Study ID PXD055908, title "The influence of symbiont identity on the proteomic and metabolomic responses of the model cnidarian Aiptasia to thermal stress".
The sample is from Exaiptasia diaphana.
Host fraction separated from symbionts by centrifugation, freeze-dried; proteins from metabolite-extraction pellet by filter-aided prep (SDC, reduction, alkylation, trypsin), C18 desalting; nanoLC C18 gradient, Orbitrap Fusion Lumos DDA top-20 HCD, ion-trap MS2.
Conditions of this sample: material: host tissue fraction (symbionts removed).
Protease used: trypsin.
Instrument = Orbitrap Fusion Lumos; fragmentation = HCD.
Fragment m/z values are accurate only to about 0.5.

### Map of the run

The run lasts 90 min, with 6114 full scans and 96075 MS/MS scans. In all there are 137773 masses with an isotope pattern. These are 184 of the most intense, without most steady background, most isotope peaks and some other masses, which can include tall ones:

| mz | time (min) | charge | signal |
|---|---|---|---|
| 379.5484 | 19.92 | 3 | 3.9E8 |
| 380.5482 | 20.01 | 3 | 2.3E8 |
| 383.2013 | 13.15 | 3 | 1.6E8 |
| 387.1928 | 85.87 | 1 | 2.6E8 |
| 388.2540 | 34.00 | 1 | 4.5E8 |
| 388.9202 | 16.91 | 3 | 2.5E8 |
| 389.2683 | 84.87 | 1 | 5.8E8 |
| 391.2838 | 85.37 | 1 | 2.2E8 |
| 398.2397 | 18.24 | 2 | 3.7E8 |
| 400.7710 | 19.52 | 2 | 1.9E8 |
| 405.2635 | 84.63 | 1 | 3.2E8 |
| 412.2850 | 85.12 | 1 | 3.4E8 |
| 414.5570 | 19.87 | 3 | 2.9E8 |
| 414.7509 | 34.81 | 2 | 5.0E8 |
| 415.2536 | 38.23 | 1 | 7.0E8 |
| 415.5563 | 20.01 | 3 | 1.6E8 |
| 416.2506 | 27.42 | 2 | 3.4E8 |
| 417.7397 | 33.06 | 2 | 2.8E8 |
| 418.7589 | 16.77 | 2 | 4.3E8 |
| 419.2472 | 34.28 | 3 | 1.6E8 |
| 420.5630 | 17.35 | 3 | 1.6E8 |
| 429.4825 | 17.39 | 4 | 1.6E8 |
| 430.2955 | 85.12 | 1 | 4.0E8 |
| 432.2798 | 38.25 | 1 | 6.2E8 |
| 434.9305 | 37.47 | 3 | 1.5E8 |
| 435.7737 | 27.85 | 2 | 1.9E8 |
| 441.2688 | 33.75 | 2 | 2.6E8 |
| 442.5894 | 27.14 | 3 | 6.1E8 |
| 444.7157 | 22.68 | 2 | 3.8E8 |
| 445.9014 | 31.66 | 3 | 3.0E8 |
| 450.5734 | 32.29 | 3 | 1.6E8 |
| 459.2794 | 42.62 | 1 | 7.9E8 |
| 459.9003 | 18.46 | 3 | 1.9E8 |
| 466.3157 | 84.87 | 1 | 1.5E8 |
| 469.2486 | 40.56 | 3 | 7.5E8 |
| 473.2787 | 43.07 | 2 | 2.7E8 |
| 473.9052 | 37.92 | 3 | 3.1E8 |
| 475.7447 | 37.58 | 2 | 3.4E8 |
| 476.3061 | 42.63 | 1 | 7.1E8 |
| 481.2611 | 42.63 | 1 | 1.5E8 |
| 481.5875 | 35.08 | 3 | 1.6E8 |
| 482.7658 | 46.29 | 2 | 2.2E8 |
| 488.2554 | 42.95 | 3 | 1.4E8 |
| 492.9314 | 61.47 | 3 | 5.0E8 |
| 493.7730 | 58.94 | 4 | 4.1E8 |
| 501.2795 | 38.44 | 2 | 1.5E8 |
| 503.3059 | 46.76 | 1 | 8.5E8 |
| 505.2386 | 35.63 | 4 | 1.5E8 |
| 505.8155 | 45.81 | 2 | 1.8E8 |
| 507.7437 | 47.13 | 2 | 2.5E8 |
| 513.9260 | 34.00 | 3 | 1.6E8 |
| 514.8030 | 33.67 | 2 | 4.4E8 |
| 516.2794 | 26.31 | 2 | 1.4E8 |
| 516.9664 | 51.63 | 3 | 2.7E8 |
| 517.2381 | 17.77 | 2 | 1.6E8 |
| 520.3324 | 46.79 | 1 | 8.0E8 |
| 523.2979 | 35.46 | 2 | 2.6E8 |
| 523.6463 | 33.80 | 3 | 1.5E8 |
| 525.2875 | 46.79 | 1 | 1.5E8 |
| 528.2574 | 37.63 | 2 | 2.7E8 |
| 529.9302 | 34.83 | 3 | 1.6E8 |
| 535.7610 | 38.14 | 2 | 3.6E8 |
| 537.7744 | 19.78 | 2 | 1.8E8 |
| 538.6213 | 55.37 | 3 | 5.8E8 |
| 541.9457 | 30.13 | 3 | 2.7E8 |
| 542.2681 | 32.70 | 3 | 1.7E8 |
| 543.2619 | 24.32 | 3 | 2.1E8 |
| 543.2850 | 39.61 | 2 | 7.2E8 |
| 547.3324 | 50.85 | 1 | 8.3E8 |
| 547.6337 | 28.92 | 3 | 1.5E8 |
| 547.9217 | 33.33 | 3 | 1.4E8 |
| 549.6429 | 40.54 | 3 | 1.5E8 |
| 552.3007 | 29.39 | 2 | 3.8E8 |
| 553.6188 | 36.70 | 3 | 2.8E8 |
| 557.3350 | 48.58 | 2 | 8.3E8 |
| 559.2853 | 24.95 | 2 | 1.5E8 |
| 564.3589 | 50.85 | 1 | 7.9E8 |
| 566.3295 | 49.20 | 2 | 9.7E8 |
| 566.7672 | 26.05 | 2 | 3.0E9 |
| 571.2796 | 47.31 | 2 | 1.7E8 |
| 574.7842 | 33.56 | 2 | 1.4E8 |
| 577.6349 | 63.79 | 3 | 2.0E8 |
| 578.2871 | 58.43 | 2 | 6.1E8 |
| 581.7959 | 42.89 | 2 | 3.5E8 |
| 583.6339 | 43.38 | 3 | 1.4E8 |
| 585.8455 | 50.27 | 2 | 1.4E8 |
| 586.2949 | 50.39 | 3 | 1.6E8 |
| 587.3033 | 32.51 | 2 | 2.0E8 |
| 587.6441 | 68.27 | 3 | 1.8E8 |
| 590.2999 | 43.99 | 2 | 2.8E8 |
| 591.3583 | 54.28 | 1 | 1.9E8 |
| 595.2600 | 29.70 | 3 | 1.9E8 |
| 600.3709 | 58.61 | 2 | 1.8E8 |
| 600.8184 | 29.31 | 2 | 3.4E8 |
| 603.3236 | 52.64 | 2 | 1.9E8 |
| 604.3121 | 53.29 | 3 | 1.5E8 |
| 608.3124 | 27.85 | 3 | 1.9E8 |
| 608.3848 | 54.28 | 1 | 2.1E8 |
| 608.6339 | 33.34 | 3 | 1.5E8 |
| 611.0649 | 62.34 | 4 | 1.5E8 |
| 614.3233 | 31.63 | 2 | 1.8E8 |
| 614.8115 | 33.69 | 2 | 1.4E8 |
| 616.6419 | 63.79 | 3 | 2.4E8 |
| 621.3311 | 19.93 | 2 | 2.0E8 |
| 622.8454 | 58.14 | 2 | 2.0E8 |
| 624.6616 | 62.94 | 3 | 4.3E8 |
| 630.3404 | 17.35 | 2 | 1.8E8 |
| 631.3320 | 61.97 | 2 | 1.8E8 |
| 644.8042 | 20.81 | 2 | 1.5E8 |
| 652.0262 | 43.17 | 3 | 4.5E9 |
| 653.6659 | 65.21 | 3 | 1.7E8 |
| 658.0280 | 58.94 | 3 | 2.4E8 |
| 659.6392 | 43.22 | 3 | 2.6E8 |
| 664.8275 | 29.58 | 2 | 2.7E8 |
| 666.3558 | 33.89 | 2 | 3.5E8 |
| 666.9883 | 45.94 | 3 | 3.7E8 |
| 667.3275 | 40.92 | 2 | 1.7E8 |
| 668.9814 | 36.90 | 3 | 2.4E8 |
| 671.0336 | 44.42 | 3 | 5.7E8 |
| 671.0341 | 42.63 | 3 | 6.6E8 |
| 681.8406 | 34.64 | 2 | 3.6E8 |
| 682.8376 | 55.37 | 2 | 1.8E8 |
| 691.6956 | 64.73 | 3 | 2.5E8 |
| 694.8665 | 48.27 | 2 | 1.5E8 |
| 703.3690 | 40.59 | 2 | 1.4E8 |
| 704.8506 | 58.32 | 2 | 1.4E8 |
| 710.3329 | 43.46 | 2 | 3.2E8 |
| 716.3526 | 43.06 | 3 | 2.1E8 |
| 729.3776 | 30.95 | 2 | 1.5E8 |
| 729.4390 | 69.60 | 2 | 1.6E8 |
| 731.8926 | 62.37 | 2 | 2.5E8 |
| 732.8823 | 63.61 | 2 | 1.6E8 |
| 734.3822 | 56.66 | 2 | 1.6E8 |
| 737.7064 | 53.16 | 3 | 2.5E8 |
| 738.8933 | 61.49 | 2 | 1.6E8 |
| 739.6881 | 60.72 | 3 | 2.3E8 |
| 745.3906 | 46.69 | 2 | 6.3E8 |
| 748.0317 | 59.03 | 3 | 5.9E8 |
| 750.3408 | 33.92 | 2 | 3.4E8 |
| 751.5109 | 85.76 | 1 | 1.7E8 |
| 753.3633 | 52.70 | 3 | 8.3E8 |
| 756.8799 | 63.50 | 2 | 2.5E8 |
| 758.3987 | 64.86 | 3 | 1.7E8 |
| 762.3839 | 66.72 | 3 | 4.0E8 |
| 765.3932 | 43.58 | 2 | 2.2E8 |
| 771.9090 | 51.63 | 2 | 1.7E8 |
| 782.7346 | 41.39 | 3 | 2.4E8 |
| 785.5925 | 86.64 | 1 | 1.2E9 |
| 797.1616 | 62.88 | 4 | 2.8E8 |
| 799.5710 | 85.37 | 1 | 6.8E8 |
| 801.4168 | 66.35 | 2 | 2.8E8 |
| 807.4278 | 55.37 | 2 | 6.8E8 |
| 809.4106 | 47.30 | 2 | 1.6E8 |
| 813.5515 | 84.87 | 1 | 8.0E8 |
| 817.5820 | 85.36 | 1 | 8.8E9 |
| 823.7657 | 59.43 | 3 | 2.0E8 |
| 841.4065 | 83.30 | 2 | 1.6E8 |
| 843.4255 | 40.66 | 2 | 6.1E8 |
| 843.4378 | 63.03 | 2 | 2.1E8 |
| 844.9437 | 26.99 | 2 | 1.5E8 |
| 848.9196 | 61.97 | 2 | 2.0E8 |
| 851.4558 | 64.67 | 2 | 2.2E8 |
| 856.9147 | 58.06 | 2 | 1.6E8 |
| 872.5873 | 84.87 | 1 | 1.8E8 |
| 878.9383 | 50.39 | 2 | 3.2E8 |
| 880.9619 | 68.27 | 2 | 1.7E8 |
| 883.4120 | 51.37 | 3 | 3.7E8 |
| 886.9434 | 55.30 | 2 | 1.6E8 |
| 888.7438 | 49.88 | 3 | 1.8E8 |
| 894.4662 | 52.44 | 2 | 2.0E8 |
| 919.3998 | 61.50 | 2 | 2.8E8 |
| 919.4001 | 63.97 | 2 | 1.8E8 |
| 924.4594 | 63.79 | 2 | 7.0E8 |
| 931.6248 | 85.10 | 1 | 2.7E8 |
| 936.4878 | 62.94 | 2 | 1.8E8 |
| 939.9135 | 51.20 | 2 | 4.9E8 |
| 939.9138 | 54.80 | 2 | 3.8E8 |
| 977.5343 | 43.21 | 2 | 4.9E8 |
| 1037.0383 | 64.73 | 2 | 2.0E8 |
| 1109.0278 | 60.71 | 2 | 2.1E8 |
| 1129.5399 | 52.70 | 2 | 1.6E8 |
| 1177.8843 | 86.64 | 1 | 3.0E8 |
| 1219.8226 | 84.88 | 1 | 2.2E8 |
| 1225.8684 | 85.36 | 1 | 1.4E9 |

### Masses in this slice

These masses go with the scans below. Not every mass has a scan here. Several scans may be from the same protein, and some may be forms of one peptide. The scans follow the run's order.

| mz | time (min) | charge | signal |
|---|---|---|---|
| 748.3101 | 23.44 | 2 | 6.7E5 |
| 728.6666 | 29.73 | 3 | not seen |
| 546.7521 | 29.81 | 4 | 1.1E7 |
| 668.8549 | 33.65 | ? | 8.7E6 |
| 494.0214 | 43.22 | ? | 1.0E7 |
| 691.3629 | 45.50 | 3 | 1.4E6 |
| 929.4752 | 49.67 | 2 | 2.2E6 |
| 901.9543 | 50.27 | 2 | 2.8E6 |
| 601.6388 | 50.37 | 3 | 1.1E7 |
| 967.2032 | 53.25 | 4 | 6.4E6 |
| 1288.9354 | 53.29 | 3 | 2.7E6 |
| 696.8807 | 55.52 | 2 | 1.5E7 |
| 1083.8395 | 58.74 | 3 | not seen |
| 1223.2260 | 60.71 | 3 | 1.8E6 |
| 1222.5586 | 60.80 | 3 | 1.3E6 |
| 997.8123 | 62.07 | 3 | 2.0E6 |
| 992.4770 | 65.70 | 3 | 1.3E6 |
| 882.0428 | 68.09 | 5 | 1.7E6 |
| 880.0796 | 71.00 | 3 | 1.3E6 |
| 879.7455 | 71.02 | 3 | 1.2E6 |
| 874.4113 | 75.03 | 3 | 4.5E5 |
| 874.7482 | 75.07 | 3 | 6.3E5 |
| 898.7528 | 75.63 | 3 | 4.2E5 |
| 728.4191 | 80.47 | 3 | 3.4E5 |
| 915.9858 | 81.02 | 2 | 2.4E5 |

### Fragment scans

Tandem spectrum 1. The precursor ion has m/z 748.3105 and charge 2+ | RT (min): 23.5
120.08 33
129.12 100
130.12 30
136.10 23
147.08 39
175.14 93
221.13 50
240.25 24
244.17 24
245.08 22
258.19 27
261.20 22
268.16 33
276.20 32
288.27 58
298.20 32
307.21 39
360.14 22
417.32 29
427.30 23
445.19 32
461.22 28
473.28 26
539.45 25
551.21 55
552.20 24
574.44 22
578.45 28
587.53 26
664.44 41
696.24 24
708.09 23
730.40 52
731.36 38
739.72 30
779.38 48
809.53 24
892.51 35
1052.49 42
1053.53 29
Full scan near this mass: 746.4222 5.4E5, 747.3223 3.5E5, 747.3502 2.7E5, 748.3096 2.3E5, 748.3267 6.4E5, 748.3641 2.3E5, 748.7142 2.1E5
Fragment matches:
y1 +K 147.08
y2 +C[+57.0215] 307.21
y4 +DE 551.21
y5 +I 664.44
y6 +D 779.38
y7 +I 892.51
y8 +C[+57.0215] 1052.49
y1-H2O 129.12
b4-H2O 298.20
b5-NH3 427.30
parent-H2O^2 739.72
y4 isotope 552.20
y8 isotope 1053.53
Leading candidate: GSNGQC[+57.0215]IDIDEC[+57.0215]K, 99%
Protein: Uncharacterized protein (A0A913XKS5)

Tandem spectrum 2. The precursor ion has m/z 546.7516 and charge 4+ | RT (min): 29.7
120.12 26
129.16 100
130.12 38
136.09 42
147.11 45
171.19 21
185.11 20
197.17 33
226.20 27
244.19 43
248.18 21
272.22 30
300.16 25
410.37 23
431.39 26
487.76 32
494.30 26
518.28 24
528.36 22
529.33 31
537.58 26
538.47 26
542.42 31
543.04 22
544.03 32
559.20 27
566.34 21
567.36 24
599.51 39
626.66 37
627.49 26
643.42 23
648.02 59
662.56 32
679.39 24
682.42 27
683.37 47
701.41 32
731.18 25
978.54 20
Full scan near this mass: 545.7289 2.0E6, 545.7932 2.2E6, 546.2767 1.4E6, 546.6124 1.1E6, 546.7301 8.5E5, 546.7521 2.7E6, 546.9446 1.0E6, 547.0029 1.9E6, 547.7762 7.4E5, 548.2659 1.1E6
Fragment matches:
y1 +K 147.11
y2 +T 248.18
y5 +GVY 567.36
y6 +D 682.42
y7^2 +H 410.37
y11^2 662.56
y12^2 +H 731.18
y12^3 487.76
y16^3 648.02
b2 +DK 244.19
b7^2 431.39
b11^2 683.37
b14^3 +HDG 559.20
y1-H2O 129.16
b2-H2O 226.20
parent-H2O^4 542.42
imm. F 120.12
imm. Y 136.09
Leading candidate: DKTDTYHVEFEHDGVYTK, 99%
Protein: C2 domain-containing protein (A0A913Y1W4)

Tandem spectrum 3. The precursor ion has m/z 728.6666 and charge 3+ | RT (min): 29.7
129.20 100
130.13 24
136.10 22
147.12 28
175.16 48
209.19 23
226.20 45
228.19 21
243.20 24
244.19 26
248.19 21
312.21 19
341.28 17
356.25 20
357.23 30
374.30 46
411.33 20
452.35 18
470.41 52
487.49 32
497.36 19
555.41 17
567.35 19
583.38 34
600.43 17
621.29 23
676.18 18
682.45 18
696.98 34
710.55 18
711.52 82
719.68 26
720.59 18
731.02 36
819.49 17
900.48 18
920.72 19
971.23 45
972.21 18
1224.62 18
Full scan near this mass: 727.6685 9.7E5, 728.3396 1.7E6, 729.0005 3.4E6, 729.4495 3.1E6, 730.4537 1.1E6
The same neutral mass as scan 2, in a different charge state and at about the same time. The peaks in common include that scan's b2, y1, y2, y5, y6 and y12^2.
Fragment matches:
y1 +K 147.12
y2 +T 248.19
y3 +Y 411.33
y5 +GV 567.35
y6 +D 682.45
y7 +H 819.49
y10 +EFE 1224.62
y12^2 +HV 731.02
y15^2 +DTY 920.72
y16^2 +T 971.23
b2 +DK 244.19
y1-H2O 129.20
b2-H2O 226.20
imm. Y 136.10
Leading candidate: DKTDTYHVEFEHDGVYTK, 99%
Protein: C2 domain-containing protein (A0A913Y1W4)

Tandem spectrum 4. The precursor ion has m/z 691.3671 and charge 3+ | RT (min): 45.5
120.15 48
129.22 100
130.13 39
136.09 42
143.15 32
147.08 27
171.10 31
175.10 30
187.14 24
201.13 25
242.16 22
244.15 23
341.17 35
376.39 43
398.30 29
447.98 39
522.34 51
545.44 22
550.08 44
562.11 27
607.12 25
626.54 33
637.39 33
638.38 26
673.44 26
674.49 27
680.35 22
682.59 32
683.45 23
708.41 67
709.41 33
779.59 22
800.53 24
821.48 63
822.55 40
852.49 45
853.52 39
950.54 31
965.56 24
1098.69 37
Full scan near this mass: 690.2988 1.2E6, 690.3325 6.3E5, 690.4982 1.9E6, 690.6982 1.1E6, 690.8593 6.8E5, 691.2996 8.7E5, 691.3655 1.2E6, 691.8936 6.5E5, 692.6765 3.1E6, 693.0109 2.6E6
Fragment matches:
y1 +R 175.10
y4 +FLS 522.34
y5 +D 637.39
y6 +A 708.41
y7 +L 821.48
y8 +E 950.54
b2^2 +IR 136.09
b3 +K 398.30
b6 +PNA 680.35
b7 +V 779.59
b8^2 +D 447.98
b10^2 +NN 562.11
b11^2 +E 626.54
y2-H2O 244.15
a2 242.16
imm. F 120.15
y6 isotope 709.41
y7 isotope 822.55
Leading candidate: IRKPNAVDNNELADFLSR, 99%
Protein: C2 domain-containing protein (A0A913Y1W4)

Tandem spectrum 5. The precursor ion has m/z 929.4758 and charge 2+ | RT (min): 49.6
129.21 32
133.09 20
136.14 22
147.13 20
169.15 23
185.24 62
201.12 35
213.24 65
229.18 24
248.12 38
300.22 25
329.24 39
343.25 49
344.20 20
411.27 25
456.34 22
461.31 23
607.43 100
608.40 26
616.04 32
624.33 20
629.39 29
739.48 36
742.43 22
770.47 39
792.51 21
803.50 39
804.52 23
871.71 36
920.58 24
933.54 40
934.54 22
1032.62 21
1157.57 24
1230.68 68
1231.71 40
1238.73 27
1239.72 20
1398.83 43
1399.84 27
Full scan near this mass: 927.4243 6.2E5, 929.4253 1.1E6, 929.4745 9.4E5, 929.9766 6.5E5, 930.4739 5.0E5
Fragment matches:
y1 +K 147.13
y2 +T 248.12
y3 +Y 411.27
y5 +PV 607.43
y6 +Y 770.47
y7 +Y 933.54
y8 +V 1032.62
y10 +PT 1230.68
y10^2 616.04
y12 +PA 1398.83
b2 +IV 213.24
b3 +S 300.22
y1-H2O 129.21
a2 185.24
parent-H2O^2 920.58
imm. Y 136.14
y5 isotope 608.40
y7 isotope 934.54
y10 isotope 1231.71
y12 isotope 1399.84
Leading candidate: IVSC[+57.0215]PAPTVYYPVYTK, 99%
Protein: Uncharacterized protein (A0A913XKS5)

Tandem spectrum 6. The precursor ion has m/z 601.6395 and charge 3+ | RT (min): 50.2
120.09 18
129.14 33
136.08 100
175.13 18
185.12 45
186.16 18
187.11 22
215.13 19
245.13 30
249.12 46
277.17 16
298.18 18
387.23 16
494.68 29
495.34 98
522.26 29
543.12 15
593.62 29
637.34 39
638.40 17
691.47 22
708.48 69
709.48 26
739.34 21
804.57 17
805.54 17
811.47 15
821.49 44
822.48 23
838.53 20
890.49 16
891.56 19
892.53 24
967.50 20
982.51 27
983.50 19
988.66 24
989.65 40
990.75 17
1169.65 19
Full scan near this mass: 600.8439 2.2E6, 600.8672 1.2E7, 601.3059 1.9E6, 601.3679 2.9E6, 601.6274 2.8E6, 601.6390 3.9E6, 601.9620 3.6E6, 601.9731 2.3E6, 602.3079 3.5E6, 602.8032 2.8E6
Compared with scan 4, this peptide measures about 269.18 Da lighter. The peaks in common include scan 4's y1, y4, y5, y6 and y7.
Fragment matches:
y1 +R 175.13
y4 +FLS 522.26
y5 +D 637.34
y6 +A 708.48
y7 +L 821.49
b7 739.34
b9 +NE 982.51
y2-NH3 245.13
imm. F 120.09
y5 isotope 638.40
y6 isotope 709.48
y7 isotope 822.48
b9 isotope 983.50
Leading candidate: KPNAVDNNELADFLSR, 90%
Protein: C2 domain-containing protein (A0A913Y1W4)

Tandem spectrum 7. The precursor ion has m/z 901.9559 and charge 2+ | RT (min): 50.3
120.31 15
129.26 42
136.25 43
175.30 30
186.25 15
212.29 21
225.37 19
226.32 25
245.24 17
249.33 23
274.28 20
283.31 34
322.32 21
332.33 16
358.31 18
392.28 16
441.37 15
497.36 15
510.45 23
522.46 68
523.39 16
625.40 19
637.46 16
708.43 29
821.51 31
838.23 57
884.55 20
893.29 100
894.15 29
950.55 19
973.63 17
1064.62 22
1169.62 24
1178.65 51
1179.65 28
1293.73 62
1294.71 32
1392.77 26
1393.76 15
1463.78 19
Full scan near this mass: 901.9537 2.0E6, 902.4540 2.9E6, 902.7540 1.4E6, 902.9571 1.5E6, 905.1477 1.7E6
Same neutral mass as scan 6, at another charge and at about the same time. Shared peaks include scan 6's y1, y4, y5, y6 and y7.
Fragment matches:
y1 +R 175.30
y4 +FLS 522.46
y5 +D 637.46
y6 +A 708.43
y7 +L 821.51
y8 +E 950.55
y9 +N 1064.62
y10 +N 1178.65
y11 +D 1293.73
y12 +V 1392.77
y13 +A 1463.78
y15^2 +PN 838.23
b2 +KP 226.32
b5 +NAV 510.45
b6 +D 625.40
y2-NH3 245.24
y3-NH3 358.31
b3-H2O 322.32
parent-H2O^2 893.29
imm. F 120.31
y4 isotope 523.39
y10 isotope 1179.65
y11 isotope 1294.71
y12 isotope 1393.76
Leading candidate: KPNAVDNNELADFLSR, 99%
Protein: C2 domain-containing protein (A0A913Y1W4)

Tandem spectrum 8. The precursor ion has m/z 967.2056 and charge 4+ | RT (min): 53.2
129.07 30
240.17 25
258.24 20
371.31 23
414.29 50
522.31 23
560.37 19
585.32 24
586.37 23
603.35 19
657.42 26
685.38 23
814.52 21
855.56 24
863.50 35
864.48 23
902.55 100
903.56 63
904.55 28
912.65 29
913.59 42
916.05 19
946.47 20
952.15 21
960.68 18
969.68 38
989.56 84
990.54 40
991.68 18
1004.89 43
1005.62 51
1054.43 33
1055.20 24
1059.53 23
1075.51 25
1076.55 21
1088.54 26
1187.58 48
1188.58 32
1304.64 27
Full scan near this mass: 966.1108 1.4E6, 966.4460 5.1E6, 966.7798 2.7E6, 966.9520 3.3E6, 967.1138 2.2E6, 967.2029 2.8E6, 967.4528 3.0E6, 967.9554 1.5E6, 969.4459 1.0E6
Fragment matches:
y6 560.37
y10 902.55
y11 +S 989.56
y12 +V 1088.54
y14 +TD 1304.64
b10 946.47
b11 +L 1059.53
b12 +Q 1187.58
b19^2 916.05
y1-H2O 129.07
y4-H2O 414.29
y10 isotope 903.56
y11 isotope 990.54
b12 isotope 1188.58
Leading candidate: AKDATEDAGSLQPSTTEGAAVVEC[+57.0215]TATDVSPGSTAGDVAK isolated at M+1, 60%
Protein: C2 domain-containing protein (A0A913Y1W4), if the peptide is right

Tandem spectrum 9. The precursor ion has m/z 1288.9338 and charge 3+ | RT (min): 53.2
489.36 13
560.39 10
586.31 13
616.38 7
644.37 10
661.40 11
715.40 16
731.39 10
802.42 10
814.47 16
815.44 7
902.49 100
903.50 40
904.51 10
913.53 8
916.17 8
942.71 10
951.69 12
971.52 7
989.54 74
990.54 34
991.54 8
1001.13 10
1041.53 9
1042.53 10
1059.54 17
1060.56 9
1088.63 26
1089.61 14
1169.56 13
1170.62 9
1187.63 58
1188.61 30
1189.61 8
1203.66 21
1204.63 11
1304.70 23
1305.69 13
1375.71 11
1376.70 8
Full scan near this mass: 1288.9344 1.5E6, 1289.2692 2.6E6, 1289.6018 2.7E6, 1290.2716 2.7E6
Fragment matches:
y5 489.36
y6 +A 560.39
y7 +T 661.40
y10 +PGS 902.49
y11 +S 989.54
y12 +V 1088.63
y13 +D 1203.66
y14 +T 1304.70
y15 +A 1375.71
b6 616.38
b7 +D 731.39
b8 +A 802.42
b11 +GSL 1059.54
b12 +Q 1187.63
b19^2 916.17
b20^2 +A 951.69
b21^2 +V 1001.13
y7-NH3 644.37
y11-H2O 971.52
b11-NH3 1042.53
b12-H2O 1169.56
b20-H2O^2 942.71
b11-H2O or b22-H2O^2 1041.53
y10 isotope 903.50
y11 isotope 990.54
b11 isotope 1060.56
y12 isotope 1089.61
b12 isotope 1188.61
y13 isotope 1204.63
y14 isotope 1305.69
y15 isotope 1376.70
Leading candidate: AKDATEDAGSLQPSTTEGAAVVEC[+57.0215]TATDVSPGSTAGDVAK, 90%
Protein: C2 domain-containing protein (A0A913Y1W4)

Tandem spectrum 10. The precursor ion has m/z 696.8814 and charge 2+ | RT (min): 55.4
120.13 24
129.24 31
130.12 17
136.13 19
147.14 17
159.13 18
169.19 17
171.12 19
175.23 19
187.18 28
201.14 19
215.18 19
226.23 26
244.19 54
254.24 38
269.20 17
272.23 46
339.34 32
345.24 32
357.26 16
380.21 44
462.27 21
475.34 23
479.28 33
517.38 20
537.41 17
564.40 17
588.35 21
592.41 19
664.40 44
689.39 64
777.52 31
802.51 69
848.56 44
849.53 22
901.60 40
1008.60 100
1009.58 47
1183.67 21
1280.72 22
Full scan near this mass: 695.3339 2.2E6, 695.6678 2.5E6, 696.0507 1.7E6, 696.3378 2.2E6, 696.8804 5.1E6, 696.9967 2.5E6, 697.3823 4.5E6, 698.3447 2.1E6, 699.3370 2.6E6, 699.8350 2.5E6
Fragment matches:
y1 +K 147.14
y3 +TP 345.24
y5 +TA 517.38
y6 +F 664.40
y7 +I 777.52
y8 +A 848.56
y9 +C[+57.0215] 1008.60
b2 +LG 171.12
b3 +T 272.23
y1-H2O 129.24
y2-H2O 226.23
b3-H2O 254.24
a4 357.26
a6 588.35
y2 or a3 244.19
imm. F 120.13
y8 isotope 849.53
y9 isotope 1009.58
Leading candidate: LGTIC[+57.0215]AIFTATPK, 99%
Protein: C2 domain-containing protein (A0A913Y1W4)

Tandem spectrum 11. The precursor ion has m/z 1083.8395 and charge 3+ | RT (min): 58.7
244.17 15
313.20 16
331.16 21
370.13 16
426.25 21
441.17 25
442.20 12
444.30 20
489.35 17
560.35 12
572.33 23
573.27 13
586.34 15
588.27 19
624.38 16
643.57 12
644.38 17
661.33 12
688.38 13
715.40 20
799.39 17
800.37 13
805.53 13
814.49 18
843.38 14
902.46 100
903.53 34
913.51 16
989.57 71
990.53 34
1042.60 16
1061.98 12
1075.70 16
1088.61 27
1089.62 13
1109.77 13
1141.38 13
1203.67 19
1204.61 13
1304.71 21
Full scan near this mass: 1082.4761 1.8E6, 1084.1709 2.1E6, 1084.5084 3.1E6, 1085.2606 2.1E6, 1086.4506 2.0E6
Compared with scan 9, the neutral mass is about 615.28 Da lighter. Shared peaks include scan 9's y5, y6, y7, y10, y11, y12, y13 and y14. Moved by the same mass: that scan's b11 to 444.30 (b5 here), b12 to 572.33 (b6 here).
Fragment matches:
y5 489.35
y6 +A 560.35
y7 +T 661.33
y9 +GS 805.53
y10 +P 902.46
y11 +S 989.57
y12 +V 1088.61
y13 +D 1203.67
y14 +T 1304.71
y15^2 +A 688.38
b3 +DAG 244.17
b4 +S 331.16
b5 +L 444.30
b6 +Q 572.33
y7-NH3 644.38
b4-H2O 313.20
b5-H2O 426.25
y10 isotope 903.53
y11 isotope 990.53
y12 isotope 1089.62
y13 isotope 1204.61
Leading candidate: DAGSLQPSTTEGAAVVEC[+57.0215]TATDVSPGSTAGDVAK, 90%
Protein: C2 domain-containing protein (A0A913Y1W4)

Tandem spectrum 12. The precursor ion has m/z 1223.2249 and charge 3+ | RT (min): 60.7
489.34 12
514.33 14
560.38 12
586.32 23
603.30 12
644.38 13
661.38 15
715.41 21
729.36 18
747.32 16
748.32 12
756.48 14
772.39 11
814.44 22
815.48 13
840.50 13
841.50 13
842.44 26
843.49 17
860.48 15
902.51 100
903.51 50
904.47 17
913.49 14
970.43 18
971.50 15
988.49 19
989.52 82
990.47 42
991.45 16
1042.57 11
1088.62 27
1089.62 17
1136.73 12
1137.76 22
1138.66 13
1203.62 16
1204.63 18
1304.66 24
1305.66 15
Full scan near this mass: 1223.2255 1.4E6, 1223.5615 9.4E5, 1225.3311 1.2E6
Fragment matches:
y5 489.34
y6 +A 560.38
y7 +T 661.38
y10 +PGS 902.51
y11 +S 989.52
y12 +V 1088.62
y13 +D 1203.62
y14 +T 1304.66
b6 603.30
b8 +GS 747.32
b9 +L 860.48
b10 +Q 988.49
y7-NH3 644.38
b8-H2O 729.36
b9-H2O 842.44
b10-H2O 970.43
b9-H2O isotope 843.49
y10 isotope 903.51
y11 isotope 990.47
y12 isotope 1089.62
y14 isotope 1305.66
Leading candidate: DATEDAGSLQPSTTEGAAVVEC[+57.0215]TATDVSPGSTAGDVAK isolated at M+2, 90%
Protein: C2 domain-containing protein (A0A913Y1W4)

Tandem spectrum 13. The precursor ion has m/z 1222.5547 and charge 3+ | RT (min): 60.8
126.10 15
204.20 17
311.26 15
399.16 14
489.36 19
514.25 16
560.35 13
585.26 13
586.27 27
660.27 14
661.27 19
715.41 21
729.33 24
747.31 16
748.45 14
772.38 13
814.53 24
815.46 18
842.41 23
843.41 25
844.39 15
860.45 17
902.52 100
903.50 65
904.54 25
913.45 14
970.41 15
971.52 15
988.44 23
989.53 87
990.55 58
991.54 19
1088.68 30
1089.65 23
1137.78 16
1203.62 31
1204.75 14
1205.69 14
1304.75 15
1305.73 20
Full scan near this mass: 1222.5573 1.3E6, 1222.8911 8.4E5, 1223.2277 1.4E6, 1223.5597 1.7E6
Against scan 9, the neutral mass is about 199.14 Da lighter. Recurring here: that scan's y5, y6, y7, y10, y11, y12, y13 and y14. Shifted by that mass: that scan's b11 to 860.45 (b9 here), b12 to 988.44 (b10 here).
Fragment matches:
y5 489.36
y6 +A 560.35
y7 +T 661.27
y8 +S 748.45
y10 +PG 902.52
y11 +S 989.53
y12 +V 1088.68
y13 +D 1203.62
y14 +T 1304.75
b7 660.27
b8 +S 747.31
b9 +L 860.45
b10 +Q 988.44
b4-H2O 399.16
b5-H2O 514.25
b6-H2O 585.26
b8-H2O 729.33
b9-H2O 842.41
b10-H2O 970.41
y10 isotope 903.50
y11 isotope 990.55
y12 isotope 1089.65
y13 isotope 1204.75
Leading candidate: DATEDAGSLQPSTTEGAAVVEC[+57.0215]TATDVSPGSTAGDVAK, 90%
Protein: C2 domain-containing protein (A0A913Y1W4)

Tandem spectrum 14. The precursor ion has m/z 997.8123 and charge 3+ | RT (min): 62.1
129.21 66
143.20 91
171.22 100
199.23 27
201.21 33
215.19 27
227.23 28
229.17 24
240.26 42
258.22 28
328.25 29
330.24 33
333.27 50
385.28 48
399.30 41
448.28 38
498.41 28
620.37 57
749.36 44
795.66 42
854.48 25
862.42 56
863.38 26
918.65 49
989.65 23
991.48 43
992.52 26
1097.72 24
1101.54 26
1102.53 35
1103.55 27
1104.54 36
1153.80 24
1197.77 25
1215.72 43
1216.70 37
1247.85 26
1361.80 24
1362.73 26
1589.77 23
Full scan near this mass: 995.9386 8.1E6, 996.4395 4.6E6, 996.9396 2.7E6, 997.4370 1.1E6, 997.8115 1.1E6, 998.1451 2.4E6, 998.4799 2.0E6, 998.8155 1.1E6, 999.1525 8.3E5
Fragment matches:
y3 +GEK 333.27
y4 +D 448.28
y6 +GD 620.37
y7 +E 749.36
y8 +L 862.42
y9 +E 991.48
y10 +L 1104.54
y15^2 854.48
y16^2 +K 918.65
y20^2 1153.80
y22^2 +TS 1247.85
y24^2 +DL 1361.80
b2 +AV 171.22
b4 +VD 385.28
b5 +L 498.41
y1-H2O 129.21
y2-H2O 258.22
y12-H2O 1362.73
a2 143.20
y8 isotope 863.38
y9 isotope 992.52
Leading candidate: AVVDLTSLEVEKPTEM[+15.9949]ELELEGDDGEK, 99%
Protein: C2 domain-containing protein (A0A913Y1W4)

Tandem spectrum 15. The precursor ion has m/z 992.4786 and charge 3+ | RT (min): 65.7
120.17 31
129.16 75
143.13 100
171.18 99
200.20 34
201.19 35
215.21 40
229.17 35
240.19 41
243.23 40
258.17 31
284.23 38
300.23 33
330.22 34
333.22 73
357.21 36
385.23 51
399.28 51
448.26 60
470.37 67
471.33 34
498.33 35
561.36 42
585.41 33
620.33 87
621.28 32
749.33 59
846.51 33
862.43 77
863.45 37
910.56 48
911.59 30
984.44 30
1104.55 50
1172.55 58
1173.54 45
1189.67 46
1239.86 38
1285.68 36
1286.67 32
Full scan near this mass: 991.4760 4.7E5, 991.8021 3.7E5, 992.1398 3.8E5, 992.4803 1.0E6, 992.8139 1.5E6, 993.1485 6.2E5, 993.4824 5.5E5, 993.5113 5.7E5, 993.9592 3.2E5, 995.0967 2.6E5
Compared with scan 14, this peptide measures about 16.00 Da lighter. Shared peaks include scan 14's b4, b5, y3, y4, y6, y7, y8 and y10. Shifted by that mass, divided by the ion's charge: scan 14's y15^2 to 846.51, y22^2 to 1239.86.
Fragment matches:
y3 +GEK 333.22
y4 +D 448.26
y6 +GD 620.33
y7 +E 749.33
y8 +L 862.43
y10 +LE 1104.55
y15^2 846.51
y22^2 1239.86
b2 +AV 171.18
b4 +VD 385.23
b5 +L 498.33
y1-H2O 129.16
a2 143.13
y16^2 or b9-H2O 910.56
y6 isotope 621.28
y8 isotope 863.45
Leading candidate: AVVDLTSLEVEKPTEMELELEGDDGEK, 90%
Protein: C2 domain-containing protein (A0A913Y1W4)

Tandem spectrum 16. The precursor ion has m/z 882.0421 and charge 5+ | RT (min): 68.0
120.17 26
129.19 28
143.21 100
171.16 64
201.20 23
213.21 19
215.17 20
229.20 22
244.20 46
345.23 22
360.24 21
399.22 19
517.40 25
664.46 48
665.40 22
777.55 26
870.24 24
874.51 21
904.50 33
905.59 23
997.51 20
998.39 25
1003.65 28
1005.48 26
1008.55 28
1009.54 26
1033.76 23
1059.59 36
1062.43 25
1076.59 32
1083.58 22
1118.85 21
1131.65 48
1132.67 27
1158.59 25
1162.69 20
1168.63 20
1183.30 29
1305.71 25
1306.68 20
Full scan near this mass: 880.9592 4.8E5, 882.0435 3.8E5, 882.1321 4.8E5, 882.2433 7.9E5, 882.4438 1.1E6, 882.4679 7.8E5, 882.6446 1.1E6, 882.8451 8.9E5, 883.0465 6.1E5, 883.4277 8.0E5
Fragment matches: no assignments
Leading candidate: not identified

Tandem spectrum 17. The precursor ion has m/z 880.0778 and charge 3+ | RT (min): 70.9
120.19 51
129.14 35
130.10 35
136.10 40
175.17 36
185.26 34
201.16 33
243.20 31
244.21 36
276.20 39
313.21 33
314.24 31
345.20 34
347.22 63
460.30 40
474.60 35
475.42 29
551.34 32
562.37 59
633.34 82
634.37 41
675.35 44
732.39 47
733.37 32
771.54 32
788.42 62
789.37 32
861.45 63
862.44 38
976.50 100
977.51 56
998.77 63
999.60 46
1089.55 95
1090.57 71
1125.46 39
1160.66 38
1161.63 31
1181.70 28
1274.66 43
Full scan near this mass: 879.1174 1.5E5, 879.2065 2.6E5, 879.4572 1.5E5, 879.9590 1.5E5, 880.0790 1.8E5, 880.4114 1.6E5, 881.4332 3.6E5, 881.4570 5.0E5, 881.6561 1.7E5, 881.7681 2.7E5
Fragment matches:
y1 +R 175.17
y5 562.37
y6 +A 633.34
y7 +V 732.39
y8 +E 861.45
y9 +D 976.50
y10 +L 1089.55
y11 +A 1160.66
y12 +N 1274.66
y22^2 1181.70
b2 +M[+15.9949]Q 276.20
b3 +A 347.22
b4 +I 460.30
b6 +TN 675.35
b7 +I 788.42
a1 120.19
y6 isotope 634.37
b7 isotope 789.37
y8 isotope 862.44
y9 isotope 977.51
y10 isotope 1090.57
y11 isotope 1161.63
Leading candidate: M[+15.9949]QAITNIC[+57.0215]STVQNALDEVASNGER isolated at M+1, 98%
Protein: C2 domain-containing protein (A0A913Y1W4)

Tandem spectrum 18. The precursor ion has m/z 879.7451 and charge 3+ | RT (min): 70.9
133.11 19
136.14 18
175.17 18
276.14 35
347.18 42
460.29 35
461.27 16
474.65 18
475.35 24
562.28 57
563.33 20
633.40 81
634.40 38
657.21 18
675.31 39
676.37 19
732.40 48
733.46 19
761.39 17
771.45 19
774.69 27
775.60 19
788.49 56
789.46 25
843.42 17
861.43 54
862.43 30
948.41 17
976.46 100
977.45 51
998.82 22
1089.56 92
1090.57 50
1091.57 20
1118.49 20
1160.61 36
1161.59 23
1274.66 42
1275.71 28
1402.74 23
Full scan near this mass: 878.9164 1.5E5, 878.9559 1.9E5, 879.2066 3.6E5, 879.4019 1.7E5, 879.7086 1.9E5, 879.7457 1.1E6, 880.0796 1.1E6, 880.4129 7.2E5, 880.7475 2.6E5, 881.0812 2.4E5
Fragment matches:
y1 +R 175.17
y4 +NGE 475.35
y5 +S 562.28
y6 +A 633.40
y7 +V 732.40
y8 +E 861.43
y9 +D 976.46
y10 +L 1089.56
y11 +A 1160.61
y12 +N 1274.66
y13 +Q 1402.74
b2 +M[+15.9949]Q 276.14
b3 +A 347.18
b4 +I 460.29
b6 +TN 675.31
b7 +I 788.49
b8 +C[+57.0215] 948.41
b14^2 774.69
y8-H2O 843.42
b7-NH3 771.45
b10-H2O 1118.49
y5 isotope 563.33
y6 isotope 634.40
b6 isotope 676.37
y7 isotope 733.46
b7 isotope 789.46
y8 isotope 862.43
y9 isotope 977.45
y10 isotope 1090.57
y11 isotope 1161.59
y12 isotope 1275.71
Leading candidate: M[+15.9949]QAITNIC[+57.0215]STVQNALDEVASNGER, 99%
Protein: C2 domain-containing protein (A0A913Y1W4)

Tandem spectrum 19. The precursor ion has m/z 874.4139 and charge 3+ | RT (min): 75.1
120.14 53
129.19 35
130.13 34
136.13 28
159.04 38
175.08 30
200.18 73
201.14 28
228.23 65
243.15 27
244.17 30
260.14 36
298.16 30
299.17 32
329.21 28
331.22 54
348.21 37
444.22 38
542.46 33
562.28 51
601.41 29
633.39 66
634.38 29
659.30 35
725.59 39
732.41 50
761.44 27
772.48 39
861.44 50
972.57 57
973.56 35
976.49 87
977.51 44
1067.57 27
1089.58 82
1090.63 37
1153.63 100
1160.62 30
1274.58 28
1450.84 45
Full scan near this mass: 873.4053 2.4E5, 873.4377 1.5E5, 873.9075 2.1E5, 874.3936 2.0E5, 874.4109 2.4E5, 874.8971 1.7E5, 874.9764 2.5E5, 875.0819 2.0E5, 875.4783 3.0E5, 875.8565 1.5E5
Compared with scan 18, this peptide measures about 15.99 Da lighter. The peaks in common include scan 18's y5, y6, y7, y8, y9, y10, y11 and y12. Shifted by that mass: that scan's b2 to 260.14, b3 to 331.22, b4 to 444.22, b6 to 659.30, b7 to 772.48.
Fragment matches:
y1 +R 175.08
y5 562.28
y6 +A 633.39
y7 +V 732.41
y8 +E 861.44
y9 +D 976.49
y10 +L 1089.58
y11 +A 1160.62
y12 +N 1274.58
b2 +MQ 260.14
b3 +A 331.22
b4 +I 444.22
b6 +TN 659.30
b7 +I 772.48
b2-NH3 243.15
y6 isotope 634.38
y9 isotope 977.51
y10 isotope 1090.63
Leading candidate: MQAITNIC[+57.0215]STVQNALDEVASNGER, 99%
Protein: C2 domain-containing protein (A0A913Y1W4)

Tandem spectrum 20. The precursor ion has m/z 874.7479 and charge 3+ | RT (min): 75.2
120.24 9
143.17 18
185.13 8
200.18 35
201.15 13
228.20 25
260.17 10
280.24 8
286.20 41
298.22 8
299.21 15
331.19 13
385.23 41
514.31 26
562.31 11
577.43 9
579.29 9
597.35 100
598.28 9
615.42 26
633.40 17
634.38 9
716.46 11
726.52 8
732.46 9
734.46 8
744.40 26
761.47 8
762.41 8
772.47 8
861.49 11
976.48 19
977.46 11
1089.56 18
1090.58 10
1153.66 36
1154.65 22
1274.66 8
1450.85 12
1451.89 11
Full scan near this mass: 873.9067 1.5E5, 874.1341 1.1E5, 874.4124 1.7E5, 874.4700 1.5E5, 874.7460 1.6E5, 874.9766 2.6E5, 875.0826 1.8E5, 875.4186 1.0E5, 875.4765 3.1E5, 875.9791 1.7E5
Fragment matches:
y5 562.31
y6 +A 633.40
y7 +V 732.46
y8 +E 861.49
y9 +D 976.48
y10 +L 1089.56
y12 +NA 1274.66
b2 +MQ 260.17
b3 +A 331.19
b7 772.47
y2-H2O 286.20
y6-H2O 615.42
a7 744.40
y6 isotope 634.38
y9 isotope 977.46
y10 isotope 1090.58
Leading candidate: MQAITNIC[+57.0215]STVQNALDEVASNGER isolated at M+1, 90%
Protein: C2 domain-containing protein (A0A913Y1W4)

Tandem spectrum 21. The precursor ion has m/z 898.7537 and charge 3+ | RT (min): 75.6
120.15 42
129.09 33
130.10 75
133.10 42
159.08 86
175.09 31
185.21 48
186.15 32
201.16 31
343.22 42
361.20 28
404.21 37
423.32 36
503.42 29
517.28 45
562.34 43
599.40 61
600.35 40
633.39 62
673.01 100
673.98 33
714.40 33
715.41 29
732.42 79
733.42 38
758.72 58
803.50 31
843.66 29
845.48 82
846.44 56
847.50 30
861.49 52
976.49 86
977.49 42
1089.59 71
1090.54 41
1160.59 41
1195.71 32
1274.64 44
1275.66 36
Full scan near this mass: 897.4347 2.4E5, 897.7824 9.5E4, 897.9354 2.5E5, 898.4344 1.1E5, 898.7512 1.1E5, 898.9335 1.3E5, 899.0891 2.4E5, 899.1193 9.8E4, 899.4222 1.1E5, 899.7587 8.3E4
Compared with scan 18, the neutral mass is about 57.03 Da heavier. Recurring here: that scan's y1, y5, y6, y8, y9, y10, y11 and y12. Shifted by that mass, divided by the ion's charge: that scan's b3 to 404.21, b4 to 517.28, b14^2 to 803.50.
Fragment matches:
y1 +R 175.09
y3 +GE 361.20
y5 +SN 562.34
y6 +A 633.39
y8 +EV 861.49
y9 +D 976.49
y10 +L 1089.59
y11 +A 1160.59
y12 +N 1274.64
b3 +[+57.0215]-M[+15.9949]QA 404.21
b4 +I 517.28
b8^2 503.42
b14^2 803.50
b6-H2O or y7-H2O 714.40
y7 or b6 732.42
b7 or y16^2 845.48
y9 isotope 977.49
y10 isotope 1090.54
y12 isotope 1275.66
Leading candidate: [+57.0215]-M[+15.9949]QAITNIC[+57.0215]STVQNALDEVASNGER, 65%
Protein: C2 domain-containing protein (A0A913Y1W4), if the peptide is right

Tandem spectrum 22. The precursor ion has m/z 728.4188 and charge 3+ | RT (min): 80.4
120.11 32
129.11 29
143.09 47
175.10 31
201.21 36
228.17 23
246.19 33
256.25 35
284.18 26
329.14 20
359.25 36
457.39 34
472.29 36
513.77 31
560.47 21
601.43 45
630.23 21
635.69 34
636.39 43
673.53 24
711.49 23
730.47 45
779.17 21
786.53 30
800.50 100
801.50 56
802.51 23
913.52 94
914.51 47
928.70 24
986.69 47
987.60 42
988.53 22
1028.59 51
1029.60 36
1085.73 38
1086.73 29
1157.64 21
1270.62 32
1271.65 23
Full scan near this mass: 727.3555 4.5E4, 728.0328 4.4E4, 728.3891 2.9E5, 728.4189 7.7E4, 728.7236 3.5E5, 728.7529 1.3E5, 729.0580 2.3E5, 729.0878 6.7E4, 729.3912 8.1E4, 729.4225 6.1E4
Fragment matches:
y5 560.47
y6 +L 673.53
y7 +I 786.53
y9 +SI 986.69
y10 +V 1085.73
y14^2 779.17
y19^2 1028.59
b2 +GA 129.11
b3 +V 228.17
b4 +T 329.14
y10 isotope 1086.73
Leading candidate: GAVTGQLWDGIVSIILVEGKK, 99%
Protein: C2 domain-containing protein (A0A913Y1W4)

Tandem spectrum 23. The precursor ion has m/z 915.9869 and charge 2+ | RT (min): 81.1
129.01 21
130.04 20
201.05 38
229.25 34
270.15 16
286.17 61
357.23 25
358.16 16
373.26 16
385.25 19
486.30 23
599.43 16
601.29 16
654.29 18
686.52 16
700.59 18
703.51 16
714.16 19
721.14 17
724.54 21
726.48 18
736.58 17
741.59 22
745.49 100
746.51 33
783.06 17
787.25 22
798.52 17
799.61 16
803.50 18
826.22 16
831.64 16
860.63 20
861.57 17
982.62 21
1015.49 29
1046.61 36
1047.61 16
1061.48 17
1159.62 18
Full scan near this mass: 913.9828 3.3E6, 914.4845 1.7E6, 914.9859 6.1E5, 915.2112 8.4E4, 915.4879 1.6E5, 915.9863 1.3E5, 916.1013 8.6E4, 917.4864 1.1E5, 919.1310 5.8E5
Fragment matches:
y3 +IIK 373.26
y6 +PQF 745.49
y7 +D 860.63
y8 +W 1046.61
y9 +L 1159.62
b2 +DL 229.25
b3 +G 286.17
b4 +V 385.25
b7-H2O 654.29
a2 201.05
a4 357.23
y6 isotope 746.51
y8 isotope 1047.61
Leading candidate: DLGVASELWDPQFIIK, 99%
Protein: Mitochondrial genome maintenance protein MGM101 (A0A913YCR4)

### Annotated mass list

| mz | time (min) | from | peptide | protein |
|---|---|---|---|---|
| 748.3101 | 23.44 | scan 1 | GSNGQC[+57.0215]IDIDEC[+57.0215]K | Uncharacterized protein (A0A913XKS5) |
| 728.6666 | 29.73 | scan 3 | DKTDTYHVEFEHDGVYTK | C2 domain-containing protein (A0A913Y1W4) |
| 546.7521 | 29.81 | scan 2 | DKTDTYHVEFEHDGVYTK | C2 domain-containing protein (A0A913Y1W4) |
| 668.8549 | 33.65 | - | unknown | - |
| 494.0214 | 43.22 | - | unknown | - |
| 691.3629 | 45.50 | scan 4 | IRKPNAVDNNELADFLSR | C2 domain-containing protein (A0A913Y1W4) |
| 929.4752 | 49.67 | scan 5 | IVSC[+57.0215]PAPTVYYPVYTK | Uncharacterized protein (A0A913XKS5) |
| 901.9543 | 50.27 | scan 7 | KPNAVDNNELADFLSR | C2 domain-containing protein (A0A913Y1W4) |
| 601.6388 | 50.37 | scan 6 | KPNAVDNNELADFLSR | C2 domain-containing protein (A0A913Y1W4) |
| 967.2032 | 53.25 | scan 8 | AKDATEDAGSLQPSTTEGAAVVEC[+57.0215]TATDVSPGSTAGDVAK isolated at M+1 (uncertain) | C2 domain-containing protein (A0A913Y1W4), if the peptide is right |
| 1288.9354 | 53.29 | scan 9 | AKDATEDAGSLQPSTTEGAAVVEC[+57.0215]TATDVSPGSTAGDVAK | C2 domain-containing protein (A0A913Y1W4) |
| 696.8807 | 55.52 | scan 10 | LGTIC[+57.0215]AIFTATPK | C2 domain-containing protein (A0A913Y1W4) |
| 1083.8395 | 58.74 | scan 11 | DAGSLQPSTTEGAAVVEC[+57.0215]TATDVSPGSTAGDVAK | C2 domain-containing protein (A0A913Y1W4) |
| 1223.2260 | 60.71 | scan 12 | DATEDAGSLQPSTTEGAAVVEC[+57.0215]TATDVSPGSTAGDVAK isolated at M+2 | C2 domain-containing protein (A0A913Y1W4) |
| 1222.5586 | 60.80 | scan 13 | DATEDAGSLQPSTTEGAAVVEC[+57.0215]TATDVSPGSTAGDVAK | C2 domain-containing protein (A0A913Y1W4) |
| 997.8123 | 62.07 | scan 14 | AVVDLTSLEVEKPTEM[+15.9949]ELELEGDDGEK | C2 domain-containing protein (A0A913Y1W4) |
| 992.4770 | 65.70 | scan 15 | AVVDLTSLEVEKPTEMELELEGDDGEK | C2 domain-containing protein (A0A913Y1W4) |
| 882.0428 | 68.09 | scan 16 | unknown | - |
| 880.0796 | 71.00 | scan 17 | M[+15.9949]QAITNIC[+57.0215]STVQNALDEVASNGER isolated at M+1 | C2 domain-containing protein (A0A913Y1W4) |
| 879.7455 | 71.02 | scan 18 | M[+15.9949]QAITNIC[+57.0215]STVQNALDEVASNGER | C2 domain-containing protein (A0A913Y1W4) |
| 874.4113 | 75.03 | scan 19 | MQAITNIC[+57.0215]STVQNALDEVASNGER | C2 domain-containing protein (A0A913Y1W4) |
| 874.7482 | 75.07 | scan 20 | MQAITNIC[+57.0215]STVQNALDEVASNGER isolated at M+1 | C2 domain-containing protein (A0A913Y1W4) |
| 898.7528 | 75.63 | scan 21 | [+57.0215]-M[+15.9949]QAITNIC[+57.0215]STVQNALDEVASNGER (uncertain) | C2 domain-containing protein (A0A913Y1W4), if the peptide is right |
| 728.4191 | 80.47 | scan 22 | GAVTGQLWDGIVSIILVEGKK | C2 domain-containing protein (A0A913Y1W4) |
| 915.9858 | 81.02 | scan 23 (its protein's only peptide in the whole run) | DLGVASELWDPQFIIK | Mitochondrial genome maintenance protein MGM101 (A0A913YCR4) (rests on one peptide) |

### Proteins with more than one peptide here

- Scans 1 and 5: 2 peptides of Uncharacterized protein (A0A913XKS5). These scans cover residues 136-148 and 489-504 of its 604 residues.
- Scans 2, 3, 4, 6, 7, 9, 10, 11, 12, 13, 14, 15, 17, 18, 19, 20 and 22: 10 peptides of C2 domain-containing protein (A0A913Y1W4). These scans cover residues 61-100, 123-140, 209-248, 277-297, 701-724 and 772-789 of its 815 residues. Scans 8 and 21 may belong here too.